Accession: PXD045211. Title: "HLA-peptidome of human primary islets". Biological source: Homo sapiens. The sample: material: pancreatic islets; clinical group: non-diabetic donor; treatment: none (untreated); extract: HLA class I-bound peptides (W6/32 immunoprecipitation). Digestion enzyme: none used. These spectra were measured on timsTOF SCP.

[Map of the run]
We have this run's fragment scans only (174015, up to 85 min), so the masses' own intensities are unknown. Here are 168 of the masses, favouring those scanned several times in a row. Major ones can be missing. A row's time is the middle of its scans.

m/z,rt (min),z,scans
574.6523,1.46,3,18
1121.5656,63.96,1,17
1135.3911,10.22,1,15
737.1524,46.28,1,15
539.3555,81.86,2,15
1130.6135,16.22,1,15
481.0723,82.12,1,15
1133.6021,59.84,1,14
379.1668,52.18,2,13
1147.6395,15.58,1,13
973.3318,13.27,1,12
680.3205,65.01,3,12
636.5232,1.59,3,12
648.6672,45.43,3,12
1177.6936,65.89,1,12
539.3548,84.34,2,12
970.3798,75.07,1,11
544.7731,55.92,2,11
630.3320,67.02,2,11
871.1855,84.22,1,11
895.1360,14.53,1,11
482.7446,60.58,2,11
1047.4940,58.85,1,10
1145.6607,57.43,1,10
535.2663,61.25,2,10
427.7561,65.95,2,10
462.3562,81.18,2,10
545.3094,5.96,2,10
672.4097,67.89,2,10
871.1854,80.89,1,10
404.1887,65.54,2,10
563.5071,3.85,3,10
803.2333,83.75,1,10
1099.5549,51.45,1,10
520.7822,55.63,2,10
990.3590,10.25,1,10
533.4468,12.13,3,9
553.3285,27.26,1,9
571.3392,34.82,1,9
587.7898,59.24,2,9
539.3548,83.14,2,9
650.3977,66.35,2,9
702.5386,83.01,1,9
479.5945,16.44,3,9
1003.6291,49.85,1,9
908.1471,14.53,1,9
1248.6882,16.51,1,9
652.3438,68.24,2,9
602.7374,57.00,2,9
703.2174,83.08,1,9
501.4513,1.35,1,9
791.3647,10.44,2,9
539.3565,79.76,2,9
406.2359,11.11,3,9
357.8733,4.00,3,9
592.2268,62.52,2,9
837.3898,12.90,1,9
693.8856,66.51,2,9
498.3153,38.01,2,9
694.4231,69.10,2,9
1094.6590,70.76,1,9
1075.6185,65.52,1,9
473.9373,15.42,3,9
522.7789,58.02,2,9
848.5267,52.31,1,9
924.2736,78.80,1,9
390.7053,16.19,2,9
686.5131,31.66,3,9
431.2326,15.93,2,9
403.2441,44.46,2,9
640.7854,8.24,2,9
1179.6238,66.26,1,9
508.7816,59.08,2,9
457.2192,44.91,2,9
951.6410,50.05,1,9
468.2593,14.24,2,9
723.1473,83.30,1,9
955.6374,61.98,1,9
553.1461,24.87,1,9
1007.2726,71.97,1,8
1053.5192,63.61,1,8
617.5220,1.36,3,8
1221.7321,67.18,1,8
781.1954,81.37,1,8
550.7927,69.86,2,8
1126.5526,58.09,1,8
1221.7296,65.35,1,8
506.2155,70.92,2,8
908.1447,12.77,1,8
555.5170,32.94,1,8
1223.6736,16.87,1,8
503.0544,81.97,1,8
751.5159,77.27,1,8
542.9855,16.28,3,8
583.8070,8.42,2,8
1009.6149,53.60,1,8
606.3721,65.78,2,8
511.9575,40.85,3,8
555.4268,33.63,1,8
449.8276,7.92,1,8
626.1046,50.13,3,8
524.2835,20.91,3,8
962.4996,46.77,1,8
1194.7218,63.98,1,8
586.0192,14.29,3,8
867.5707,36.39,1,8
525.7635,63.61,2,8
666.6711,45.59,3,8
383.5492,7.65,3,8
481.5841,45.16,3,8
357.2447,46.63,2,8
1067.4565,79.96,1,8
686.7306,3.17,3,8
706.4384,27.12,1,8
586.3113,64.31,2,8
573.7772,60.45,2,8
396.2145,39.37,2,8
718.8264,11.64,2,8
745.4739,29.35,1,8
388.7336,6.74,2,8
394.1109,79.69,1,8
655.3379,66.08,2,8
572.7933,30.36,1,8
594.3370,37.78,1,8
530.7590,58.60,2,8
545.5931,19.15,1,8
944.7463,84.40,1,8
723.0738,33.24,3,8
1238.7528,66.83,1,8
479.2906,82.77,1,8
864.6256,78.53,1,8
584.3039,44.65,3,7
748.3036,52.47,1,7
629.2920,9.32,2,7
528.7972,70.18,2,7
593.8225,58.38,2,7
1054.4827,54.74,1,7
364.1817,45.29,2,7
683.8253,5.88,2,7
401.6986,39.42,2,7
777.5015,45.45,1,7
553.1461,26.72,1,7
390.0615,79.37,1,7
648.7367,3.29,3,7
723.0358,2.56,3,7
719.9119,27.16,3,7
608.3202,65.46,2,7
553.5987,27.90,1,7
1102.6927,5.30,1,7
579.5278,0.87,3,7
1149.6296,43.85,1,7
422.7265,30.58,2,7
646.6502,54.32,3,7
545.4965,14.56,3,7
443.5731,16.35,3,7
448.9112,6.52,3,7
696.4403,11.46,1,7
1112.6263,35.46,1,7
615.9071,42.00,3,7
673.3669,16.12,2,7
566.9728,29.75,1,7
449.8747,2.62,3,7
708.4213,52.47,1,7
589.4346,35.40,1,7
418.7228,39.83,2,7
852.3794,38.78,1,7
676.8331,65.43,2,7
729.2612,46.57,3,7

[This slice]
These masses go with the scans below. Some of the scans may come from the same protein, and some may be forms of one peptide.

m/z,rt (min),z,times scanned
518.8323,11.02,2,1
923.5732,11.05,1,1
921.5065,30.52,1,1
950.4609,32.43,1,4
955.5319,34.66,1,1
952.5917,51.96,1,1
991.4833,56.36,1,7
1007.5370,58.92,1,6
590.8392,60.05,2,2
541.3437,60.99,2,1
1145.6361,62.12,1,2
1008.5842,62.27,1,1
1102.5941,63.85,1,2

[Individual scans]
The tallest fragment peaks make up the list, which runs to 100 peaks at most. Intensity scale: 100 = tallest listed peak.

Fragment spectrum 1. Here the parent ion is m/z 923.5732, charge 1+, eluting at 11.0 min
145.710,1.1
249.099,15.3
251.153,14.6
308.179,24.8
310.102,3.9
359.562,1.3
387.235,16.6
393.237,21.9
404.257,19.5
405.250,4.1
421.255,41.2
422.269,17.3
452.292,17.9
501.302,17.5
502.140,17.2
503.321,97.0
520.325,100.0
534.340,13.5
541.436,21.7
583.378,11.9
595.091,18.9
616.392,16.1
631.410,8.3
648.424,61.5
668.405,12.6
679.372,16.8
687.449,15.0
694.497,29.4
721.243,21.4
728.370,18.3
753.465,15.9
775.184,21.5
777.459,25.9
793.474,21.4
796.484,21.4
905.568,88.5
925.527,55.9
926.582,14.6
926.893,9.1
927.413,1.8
Interpreted peaks:
251.153,HL internal
308.179,b3
404.257,y3
421.255,b4
503.321,y4
520.325,b5
616.392,y5
631.410,b6-NH3
648.424,b6
753.465,y6
777.459,b7
793.474,y7-NH3
905.568,p-H2O
Proposed peptides:
#1 LGHLVKEK: very strong, 99%

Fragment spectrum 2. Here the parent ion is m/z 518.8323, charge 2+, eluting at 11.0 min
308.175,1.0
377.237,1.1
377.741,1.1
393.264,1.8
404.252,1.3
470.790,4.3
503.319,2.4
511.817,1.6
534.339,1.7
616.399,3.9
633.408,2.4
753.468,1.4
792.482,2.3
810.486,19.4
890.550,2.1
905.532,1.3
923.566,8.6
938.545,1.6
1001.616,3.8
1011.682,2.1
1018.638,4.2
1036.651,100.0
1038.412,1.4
Compared with scan 1, this peptide measures about 113.08 Da heavier. Shared peaks include that scan's y3, y4, y5 and y6. Shifted by that mass: that scan's b4 to 534.339 (b5 here), b5 to 633.408 (b6 here), b7 to 890.550 (b8 here).
Interpreted peaks:
308.175,LGH internal
377.237,y6++
404.252,y3
503.319,y4
534.339,b5
616.399,y5
633.408,b6
753.468,y6
792.482,y7-H2O
810.486,y7
890.550,b8
923.566,y8
1036.651,p
Proposed peptides:
#1 LLGHLVKEK: very strong, 99%

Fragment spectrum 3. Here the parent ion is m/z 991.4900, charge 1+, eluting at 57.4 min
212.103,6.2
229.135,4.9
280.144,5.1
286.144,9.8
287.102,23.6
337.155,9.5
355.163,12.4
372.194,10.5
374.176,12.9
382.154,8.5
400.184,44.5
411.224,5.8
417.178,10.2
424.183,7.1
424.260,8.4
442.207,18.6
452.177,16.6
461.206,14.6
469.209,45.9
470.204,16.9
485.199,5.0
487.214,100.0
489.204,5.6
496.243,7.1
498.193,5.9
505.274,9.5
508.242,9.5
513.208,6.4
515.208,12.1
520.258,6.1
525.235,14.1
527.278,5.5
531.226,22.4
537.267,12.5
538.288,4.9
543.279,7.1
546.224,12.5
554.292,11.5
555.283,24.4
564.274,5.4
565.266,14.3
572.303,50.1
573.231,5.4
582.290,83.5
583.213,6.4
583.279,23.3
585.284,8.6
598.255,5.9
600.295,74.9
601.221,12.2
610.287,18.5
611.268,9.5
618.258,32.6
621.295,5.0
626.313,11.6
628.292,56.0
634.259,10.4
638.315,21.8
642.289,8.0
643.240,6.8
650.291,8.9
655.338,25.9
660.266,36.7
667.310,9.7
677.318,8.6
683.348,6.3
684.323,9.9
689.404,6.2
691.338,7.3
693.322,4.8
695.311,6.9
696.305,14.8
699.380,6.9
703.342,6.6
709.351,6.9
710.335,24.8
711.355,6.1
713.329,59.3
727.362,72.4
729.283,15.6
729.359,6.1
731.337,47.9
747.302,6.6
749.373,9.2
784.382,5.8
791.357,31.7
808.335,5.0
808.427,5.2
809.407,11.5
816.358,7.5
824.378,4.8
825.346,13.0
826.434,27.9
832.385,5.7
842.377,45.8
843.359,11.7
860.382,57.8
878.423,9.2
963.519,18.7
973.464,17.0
Interpreted peaks:
286.144,GDL internal
287.102,NGD internal
355.163,b4-NH3
372.194,b4
374.176,y3-H2O
400.184,INGD internal
417.178,GDLM internal
469.209,b5-H2O
470.204,b5-H2O isotope
487.214,b5
489.204,DLME internal
505.274,y4
572.303,a6
582.290,b6-H2O
583.279,b6-NH3
600.295,b6
677.318,y6
703.342,a7
713.329,b7-H2O
731.337,b7
791.357,y7
832.385,a8
842.377,b8-H2O
843.359,b8-NH3
860.382,b8
973.464,p-H2O
Proposed peptides:
#1 SINGDLMEL: very strong, 98%

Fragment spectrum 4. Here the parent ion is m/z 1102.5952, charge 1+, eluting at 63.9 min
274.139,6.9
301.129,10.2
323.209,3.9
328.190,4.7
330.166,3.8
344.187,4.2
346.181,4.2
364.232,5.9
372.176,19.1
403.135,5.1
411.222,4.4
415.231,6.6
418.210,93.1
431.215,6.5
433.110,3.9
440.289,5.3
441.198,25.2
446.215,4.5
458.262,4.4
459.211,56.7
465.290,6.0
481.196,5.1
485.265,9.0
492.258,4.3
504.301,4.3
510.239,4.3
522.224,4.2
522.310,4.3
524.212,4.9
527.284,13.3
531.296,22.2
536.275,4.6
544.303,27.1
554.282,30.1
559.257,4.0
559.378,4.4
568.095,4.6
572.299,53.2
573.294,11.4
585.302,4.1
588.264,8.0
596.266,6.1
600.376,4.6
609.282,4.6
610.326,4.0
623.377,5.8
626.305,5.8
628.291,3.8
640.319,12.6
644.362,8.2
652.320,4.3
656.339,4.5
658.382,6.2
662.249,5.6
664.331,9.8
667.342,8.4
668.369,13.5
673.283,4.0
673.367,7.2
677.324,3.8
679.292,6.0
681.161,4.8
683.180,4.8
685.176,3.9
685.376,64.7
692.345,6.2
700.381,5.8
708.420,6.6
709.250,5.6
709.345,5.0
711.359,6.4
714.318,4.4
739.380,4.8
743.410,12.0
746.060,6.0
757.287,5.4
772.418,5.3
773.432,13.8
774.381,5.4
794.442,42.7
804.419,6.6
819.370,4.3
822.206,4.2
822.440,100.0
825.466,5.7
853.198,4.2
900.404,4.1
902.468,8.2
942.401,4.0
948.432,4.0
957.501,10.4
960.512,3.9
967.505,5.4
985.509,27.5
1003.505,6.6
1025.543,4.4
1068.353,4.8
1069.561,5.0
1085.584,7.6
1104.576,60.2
Interpreted peaks:
301.129,HY internal
330.166,b3
364.232,LLH internal
372.176,LEE internal
418.210,y3
431.215,a4
441.198,b4-H2O
459.211,b4
485.265,LEEL internal
531.296,y4
544.303,a5
554.282,b5-H2O
572.299,b5
573.294,b5 isotope
644.362,y5
685.376,b6
773.432,y6
794.442,a7
804.419,b7-H2O
822.440,b7
902.468,y7
957.501,a8
967.505,b8-H2O
985.509,b8
1085.584,p-NH3
Proposed peptides:
#1 SLEELLHYV: very strong, 99%

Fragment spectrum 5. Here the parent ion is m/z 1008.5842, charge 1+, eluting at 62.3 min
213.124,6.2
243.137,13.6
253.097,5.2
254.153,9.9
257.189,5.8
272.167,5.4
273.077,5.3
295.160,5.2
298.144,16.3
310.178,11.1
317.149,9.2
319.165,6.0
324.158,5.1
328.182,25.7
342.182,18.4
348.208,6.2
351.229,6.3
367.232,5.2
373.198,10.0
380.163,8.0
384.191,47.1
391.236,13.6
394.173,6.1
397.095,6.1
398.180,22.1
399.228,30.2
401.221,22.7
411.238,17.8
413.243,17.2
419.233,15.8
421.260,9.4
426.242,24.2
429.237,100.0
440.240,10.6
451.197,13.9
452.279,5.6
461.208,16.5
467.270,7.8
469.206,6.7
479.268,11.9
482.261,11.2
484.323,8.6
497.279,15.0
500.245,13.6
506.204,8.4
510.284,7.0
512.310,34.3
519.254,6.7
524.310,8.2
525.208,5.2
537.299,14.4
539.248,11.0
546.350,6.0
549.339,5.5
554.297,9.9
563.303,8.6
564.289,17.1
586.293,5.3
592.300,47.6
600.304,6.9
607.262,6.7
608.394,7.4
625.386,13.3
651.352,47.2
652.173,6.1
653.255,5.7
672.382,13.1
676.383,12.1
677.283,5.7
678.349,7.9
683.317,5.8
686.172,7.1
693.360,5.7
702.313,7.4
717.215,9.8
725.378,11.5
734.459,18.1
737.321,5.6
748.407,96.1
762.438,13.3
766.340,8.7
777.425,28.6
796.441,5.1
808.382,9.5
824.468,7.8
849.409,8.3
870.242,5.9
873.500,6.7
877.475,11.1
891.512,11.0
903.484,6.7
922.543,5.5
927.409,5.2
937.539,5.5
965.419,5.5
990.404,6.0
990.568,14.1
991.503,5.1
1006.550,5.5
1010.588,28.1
Interpreted peaks:
384.191,y3
399.228,b4
479.268,y4-H2O
497.279,y4
512.310,b5
625.386,b6
725.378,y6
734.459,a7
762.438,b7
824.468,y7
877.475,b8
937.539,y8
990.568,p-H2O
Proposed peptides:
#1 AIVDLIHDI: very strong, 98%

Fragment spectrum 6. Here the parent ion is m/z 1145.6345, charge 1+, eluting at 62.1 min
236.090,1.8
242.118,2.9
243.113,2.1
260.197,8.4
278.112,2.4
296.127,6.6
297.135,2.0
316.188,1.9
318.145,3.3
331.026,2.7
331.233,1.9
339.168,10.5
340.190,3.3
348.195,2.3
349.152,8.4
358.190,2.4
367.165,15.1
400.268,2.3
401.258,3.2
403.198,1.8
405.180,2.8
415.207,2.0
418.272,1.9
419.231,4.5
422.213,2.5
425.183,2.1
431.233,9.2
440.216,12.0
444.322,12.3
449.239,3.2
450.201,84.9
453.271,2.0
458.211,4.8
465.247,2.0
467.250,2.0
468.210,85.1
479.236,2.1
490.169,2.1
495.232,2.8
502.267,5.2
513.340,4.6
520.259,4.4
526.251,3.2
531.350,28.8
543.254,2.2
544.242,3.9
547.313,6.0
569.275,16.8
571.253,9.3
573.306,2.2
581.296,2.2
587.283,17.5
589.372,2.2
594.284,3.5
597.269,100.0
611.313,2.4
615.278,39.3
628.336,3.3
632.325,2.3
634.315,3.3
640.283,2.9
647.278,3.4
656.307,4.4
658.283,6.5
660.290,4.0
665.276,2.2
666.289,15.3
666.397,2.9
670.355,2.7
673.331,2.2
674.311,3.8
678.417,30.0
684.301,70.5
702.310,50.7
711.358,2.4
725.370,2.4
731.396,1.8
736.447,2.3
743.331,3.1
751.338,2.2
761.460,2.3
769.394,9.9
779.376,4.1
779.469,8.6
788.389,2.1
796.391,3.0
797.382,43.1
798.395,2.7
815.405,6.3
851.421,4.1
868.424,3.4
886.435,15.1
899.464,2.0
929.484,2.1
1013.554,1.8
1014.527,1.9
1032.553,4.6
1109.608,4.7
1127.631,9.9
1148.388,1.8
Interpreted peaks:
260.197,y2
296.127,b3
297.135,b3 isotope
331.233,y3
339.168,a4
348.195,FSL internal
367.165,b4
419.231,FSLA internal
440.216,a5
444.322,y4
449.239,TFSL internal
450.201,b5-H2O
468.210,b5
513.340,y5-H2O
531.350,y5
587.283,a6
597.269,b6-H2O
615.278,b6
674.311,a7
678.417,y6
684.301,b7-H2O
702.310,b7
761.460,y7-H2O
779.469,y7
797.382,b8-H2O
798.395,b8-H2O isotope
815.405,b8
868.424,b9-H2O
886.435,b9
1014.527,b10
Proposed peptides:
#1 [-17.0265]-QPSATFSLAKL: very strong, 99%

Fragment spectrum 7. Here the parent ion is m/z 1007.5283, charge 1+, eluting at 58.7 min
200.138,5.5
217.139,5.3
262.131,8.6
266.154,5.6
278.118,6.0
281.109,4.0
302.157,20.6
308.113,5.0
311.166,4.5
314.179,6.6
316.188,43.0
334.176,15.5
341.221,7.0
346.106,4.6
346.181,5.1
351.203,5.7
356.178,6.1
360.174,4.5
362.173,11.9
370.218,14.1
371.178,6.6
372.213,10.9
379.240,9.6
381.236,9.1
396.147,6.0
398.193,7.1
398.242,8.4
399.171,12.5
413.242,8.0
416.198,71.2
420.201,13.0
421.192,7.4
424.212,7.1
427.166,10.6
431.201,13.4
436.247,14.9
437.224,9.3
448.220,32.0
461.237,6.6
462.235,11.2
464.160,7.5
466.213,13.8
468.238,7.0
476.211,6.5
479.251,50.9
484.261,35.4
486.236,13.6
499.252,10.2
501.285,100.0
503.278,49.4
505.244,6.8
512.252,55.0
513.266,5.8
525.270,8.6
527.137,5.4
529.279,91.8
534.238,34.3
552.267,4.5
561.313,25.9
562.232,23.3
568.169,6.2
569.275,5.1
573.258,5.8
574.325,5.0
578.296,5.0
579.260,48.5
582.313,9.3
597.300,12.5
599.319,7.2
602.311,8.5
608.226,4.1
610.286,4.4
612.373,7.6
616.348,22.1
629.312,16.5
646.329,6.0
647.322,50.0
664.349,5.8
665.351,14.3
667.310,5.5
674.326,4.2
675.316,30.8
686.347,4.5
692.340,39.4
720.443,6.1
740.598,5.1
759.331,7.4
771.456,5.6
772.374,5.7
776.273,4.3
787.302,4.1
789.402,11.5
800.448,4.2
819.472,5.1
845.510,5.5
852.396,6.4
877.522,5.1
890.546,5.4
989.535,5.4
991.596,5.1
Interpreted peaks:
302.157,b3
316.188,y3
341.221,INI internal
362.173,YPT internal
398.193,b4-H2O
399.171,b4-NH3
416.198,b4
461.237,y4-H2O
479.251,y4
501.285,a5
512.252,b5-NH3
529.279,b5
574.325,y5-H2O
664.349,a6
674.326,b6-H2O
675.316,b6-NH3
692.340,b6
772.374,b7-NH3
789.402,b7
819.472,y7
989.535,p-H2O
Proposed peptides:
#1 GMINIYPTV: very strong, 99%

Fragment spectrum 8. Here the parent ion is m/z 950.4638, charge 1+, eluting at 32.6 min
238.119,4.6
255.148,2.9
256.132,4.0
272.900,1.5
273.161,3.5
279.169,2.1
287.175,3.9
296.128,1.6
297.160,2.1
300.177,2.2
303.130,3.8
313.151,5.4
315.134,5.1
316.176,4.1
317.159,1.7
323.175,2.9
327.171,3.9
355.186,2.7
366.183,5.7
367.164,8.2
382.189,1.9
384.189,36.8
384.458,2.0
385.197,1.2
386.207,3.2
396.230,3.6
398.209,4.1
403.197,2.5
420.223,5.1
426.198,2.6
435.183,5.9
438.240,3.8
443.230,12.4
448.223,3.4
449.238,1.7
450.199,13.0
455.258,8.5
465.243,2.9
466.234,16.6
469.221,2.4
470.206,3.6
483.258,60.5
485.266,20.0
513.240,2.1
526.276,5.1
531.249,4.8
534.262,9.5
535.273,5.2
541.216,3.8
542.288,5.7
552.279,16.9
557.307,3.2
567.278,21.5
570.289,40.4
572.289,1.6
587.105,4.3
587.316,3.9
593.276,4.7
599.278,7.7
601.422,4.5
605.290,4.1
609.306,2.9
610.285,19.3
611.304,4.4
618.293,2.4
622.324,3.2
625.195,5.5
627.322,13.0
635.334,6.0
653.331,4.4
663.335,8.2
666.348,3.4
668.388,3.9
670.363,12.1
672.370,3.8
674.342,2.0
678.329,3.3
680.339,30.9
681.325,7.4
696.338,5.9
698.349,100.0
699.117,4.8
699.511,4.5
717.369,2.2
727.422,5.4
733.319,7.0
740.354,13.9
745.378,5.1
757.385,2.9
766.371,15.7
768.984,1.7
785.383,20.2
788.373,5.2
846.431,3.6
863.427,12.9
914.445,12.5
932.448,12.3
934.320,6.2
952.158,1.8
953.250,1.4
Interpreted peaks:
256.132,b3
297.160,PAQ internal
303.130,SGAS internal
384.189,b4
385.197,b4 isotope
386.207,AQVS internal
396.230,PAQV internal
450.199,y5-H2O
455.258,a5
465.243,b5-H2O
466.234,b5-NH3
483.258,b5
542.288,a6
552.279,b6-H2O
567.278,y6
570.289,b6
609.306,b7-H2O
610.285,b7-NH3
670.363,a8
680.339,b8-H2O
681.325,b8-NH3
698.349,b8
757.385,a9
766.371,y8
785.383,b9
863.427,y9
932.448,p-H2O
Proposed peptides:
#1 SPAQVSGASF: very strong, 99%

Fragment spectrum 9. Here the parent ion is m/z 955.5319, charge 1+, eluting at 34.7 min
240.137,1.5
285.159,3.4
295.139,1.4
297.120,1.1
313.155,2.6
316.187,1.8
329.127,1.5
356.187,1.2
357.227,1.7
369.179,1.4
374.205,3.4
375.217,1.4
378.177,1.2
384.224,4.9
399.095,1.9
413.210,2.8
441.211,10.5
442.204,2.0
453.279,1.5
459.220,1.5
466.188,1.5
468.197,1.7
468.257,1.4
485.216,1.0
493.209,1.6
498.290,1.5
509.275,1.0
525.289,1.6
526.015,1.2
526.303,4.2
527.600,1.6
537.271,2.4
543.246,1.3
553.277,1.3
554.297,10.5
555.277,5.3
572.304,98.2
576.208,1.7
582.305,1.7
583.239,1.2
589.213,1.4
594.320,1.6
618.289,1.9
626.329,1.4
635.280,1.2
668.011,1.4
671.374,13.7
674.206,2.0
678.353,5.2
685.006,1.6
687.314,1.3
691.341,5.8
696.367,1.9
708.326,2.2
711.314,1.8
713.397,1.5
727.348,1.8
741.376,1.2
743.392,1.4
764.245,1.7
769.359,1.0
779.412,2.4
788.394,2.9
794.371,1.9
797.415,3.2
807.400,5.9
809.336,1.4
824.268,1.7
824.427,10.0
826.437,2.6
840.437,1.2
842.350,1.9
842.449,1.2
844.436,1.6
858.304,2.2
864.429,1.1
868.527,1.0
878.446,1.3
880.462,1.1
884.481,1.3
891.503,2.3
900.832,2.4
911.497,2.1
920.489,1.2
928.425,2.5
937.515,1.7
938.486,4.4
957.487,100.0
Interpreted peaks:
285.159,b3
295.139,PTN-H2O internal
313.155,PTN internal
356.187,y3-H2O
374.205,y3
384.224,b4
441.211,PTNQ internal
554.297,y5-H2O
555.277,y5-NH3
572.304,y5
671.374,y6
678.353,b7-H2O
696.367,b7
807.400,b8-NH3
824.427,b8
937.515,p-H2O
938.486,p-NH3
Proposed peptides:
#1 GQVVPTNQI: very strong, 99%

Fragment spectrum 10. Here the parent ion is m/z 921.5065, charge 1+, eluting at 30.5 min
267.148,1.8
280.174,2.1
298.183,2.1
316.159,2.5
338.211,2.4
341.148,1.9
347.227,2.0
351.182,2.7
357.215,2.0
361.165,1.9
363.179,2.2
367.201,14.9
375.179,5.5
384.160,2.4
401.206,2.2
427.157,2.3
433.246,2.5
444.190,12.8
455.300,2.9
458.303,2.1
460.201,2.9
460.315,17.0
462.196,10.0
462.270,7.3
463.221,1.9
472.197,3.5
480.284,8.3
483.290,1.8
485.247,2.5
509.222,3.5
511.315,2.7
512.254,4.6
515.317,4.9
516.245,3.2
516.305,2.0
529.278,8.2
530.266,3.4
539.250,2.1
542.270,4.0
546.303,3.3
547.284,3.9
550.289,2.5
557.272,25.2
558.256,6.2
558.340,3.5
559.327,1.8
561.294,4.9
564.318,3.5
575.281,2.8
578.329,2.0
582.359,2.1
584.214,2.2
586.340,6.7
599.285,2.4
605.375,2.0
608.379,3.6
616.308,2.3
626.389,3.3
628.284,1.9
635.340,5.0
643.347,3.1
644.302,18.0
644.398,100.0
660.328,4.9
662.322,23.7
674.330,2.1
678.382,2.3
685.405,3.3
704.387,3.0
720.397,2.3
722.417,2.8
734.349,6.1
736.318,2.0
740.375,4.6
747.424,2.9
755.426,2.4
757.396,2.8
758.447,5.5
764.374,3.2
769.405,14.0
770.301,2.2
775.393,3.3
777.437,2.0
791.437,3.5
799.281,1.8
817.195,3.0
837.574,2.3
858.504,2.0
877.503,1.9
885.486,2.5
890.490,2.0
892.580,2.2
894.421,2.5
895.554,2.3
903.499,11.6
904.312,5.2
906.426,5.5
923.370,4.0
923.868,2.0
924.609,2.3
Interpreted peaks:
347.227,y3
375.179,b3
444.190,b4-H2O
460.315,y4
462.196,b4
547.284,a5
557.272,b5-H2O
558.256,b5-NH3
575.281,b5
626.389,y6-H2O
644.398,y6
758.447,y7
903.499,p-H2O
Proposed peptides:
#1 YNPSLKSL: strong, 90%

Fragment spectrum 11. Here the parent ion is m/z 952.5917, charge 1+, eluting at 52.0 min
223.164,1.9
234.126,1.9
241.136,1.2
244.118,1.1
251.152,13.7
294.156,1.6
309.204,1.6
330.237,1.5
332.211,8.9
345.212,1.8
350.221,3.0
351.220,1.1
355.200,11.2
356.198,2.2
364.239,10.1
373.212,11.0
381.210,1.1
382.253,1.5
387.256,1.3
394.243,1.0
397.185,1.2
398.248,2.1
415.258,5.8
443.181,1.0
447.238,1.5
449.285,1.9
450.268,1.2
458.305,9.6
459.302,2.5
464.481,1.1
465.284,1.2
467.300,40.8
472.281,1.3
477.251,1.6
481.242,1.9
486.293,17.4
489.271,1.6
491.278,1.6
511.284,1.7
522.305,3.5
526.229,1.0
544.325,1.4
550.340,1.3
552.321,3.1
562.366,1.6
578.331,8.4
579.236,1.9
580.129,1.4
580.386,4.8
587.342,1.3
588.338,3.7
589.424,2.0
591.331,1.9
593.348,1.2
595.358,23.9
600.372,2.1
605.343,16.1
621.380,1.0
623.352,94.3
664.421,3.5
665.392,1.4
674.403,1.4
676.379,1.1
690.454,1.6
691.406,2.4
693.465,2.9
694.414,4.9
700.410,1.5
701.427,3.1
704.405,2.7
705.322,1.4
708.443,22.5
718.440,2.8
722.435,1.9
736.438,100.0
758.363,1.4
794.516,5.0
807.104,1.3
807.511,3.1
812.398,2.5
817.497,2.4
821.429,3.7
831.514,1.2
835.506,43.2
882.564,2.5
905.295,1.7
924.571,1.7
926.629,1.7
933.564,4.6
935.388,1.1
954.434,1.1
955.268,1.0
Interpreted peaks:
251.152,LH internal
330.237,y3
345.212,a4
350.221,HLV internal
351.220,HLV internal isotope
355.200,b4-H2O
356.198,b4-H2O isotope
364.239,ILH internal
373.212,b4
415.258,STIL internal
449.285,y4-H2O
458.305,a5
459.302,a5 isotope
465.284,TILH internal
467.300,y4
486.293,b5
580.386,y5
595.358,a6
605.343,b6-H2O
623.352,b6
693.465,y6
708.443,a7
736.438,b7
794.516,y7
807.511,a8
817.497,b8-H2O
835.506,b8
Proposed peptides:
#1 ASTILHLVV: very strong, 99%

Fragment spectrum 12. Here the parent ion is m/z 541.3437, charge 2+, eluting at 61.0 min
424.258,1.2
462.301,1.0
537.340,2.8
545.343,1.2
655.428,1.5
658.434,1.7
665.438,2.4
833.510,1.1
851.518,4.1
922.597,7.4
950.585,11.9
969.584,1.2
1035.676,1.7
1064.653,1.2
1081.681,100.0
Interpreted peaks:
424.258,b4
537.340,b5
545.343,y4
658.434,y5
665.438,b6
833.510,b7-H2O
851.518,b7
922.597,a8
950.585,b8
1081.681,p
Proposed peptides:
#1 [-17.0265]-QLAKIKWVI: strong, 95%

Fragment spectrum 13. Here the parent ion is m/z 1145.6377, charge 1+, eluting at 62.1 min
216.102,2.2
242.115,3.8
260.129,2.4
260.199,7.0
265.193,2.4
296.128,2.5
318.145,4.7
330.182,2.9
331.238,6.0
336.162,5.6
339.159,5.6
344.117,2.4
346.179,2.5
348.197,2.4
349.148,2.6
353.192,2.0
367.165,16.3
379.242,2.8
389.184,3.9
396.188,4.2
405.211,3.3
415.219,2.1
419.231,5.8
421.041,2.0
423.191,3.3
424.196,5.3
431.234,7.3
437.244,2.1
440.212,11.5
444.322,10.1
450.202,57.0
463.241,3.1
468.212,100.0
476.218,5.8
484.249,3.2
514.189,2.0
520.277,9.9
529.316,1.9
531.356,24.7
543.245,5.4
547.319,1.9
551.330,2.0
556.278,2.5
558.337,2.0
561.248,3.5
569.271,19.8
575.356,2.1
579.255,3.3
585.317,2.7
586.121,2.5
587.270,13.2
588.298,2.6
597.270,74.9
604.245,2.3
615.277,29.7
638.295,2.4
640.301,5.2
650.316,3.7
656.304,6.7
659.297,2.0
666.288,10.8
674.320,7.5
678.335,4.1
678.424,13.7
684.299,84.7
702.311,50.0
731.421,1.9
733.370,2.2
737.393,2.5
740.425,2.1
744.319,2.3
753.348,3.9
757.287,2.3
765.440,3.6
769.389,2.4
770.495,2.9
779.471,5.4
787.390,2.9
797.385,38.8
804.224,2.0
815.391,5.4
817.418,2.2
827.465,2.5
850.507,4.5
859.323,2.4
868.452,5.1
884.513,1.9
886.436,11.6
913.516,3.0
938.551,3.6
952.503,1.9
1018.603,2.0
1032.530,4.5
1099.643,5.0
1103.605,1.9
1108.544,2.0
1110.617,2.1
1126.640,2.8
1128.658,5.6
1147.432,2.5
The same precursor as scan 6 and at about the same time. The peaks in common include scan 6's b8, b9, y2, y3, y4, y5, y6 and y7.
Interpreted peaks:
242.115,SAT-H2O internal
260.129,SAT internal
260.199,y2
296.128,b3
318.145,TFS-H2O internal
330.182,FSL-H2O internal
331.238,y3
336.162,TFS internal
348.197,FSL internal
367.165,b4
419.231,FSLA internal
440.212,a5
444.322,y4
450.202,b5-H2O
468.212,b5
531.356,y5
597.270,b6-H2O
615.277,b6
674.320,a7
678.424,y6
684.299,b7-H2O
702.311,b7
779.471,y7
797.385,b8-H2O
815.391,b8
850.507,y8
886.436,b9
Proposed peptides:
#1 [-17.0265]-QPSATFSLAKL: very strong, 99%

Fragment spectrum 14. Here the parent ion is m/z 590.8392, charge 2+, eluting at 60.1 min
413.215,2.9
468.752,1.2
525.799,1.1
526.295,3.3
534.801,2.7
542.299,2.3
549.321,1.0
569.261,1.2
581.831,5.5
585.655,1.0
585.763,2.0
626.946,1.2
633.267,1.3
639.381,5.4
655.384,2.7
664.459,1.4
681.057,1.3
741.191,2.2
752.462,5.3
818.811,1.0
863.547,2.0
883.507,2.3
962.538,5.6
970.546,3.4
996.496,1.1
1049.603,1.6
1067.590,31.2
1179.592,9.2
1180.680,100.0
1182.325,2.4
Interpreted peaks:
413.215,y4
526.295,y5
542.299,b5
581.831,p-H2O++
639.381,y6
655.384,b6
752.462,y7
883.507,y8
962.538,b9
970.546,y9
1067.590,y10
1180.680,p
Proposed peptides:
#1 IPSMILLGHSL: very strong, 99%

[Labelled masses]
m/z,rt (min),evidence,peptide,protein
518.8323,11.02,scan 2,LLGHLVKEK,DARS1
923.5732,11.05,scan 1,LGHLVKEK,DARS1
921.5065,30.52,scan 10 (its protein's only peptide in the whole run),YNPSLKSL,IGHV4-31 (rests on one peptide)
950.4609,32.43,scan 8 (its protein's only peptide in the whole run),SPAQVSGASF,TAPBPL (rests on one peptide)
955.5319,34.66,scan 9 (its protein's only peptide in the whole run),GQVVPTNQI,CLOCK (rests on one peptide)
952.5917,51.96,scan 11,ASTILHLVV,DAD1
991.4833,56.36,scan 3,SINGDLMEL,PPP6R3
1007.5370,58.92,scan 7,GMINIYPTV,SKIC3
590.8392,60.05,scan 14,IPSMILLGHSL,ABHD4
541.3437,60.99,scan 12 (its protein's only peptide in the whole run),[-17.0265]-QLAKIKWVI,GET1 (rests on one peptide)
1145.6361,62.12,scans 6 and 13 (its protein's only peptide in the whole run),[-17.0265]-QPSATFSLAKL,KAT6A (or a close relative) (rests on one peptide)
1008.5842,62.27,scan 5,AIVDLIHDI,NUP210
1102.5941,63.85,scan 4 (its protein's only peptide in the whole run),SLEELLHYV,RMND5B (rests on one peptide)

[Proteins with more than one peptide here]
- Scans 1 and 2: 2 peptides of Aspartate--tRNA ligase, cytoplasmic (DARS1, P14868). These scans cover residues 375-383 of its 501 residues.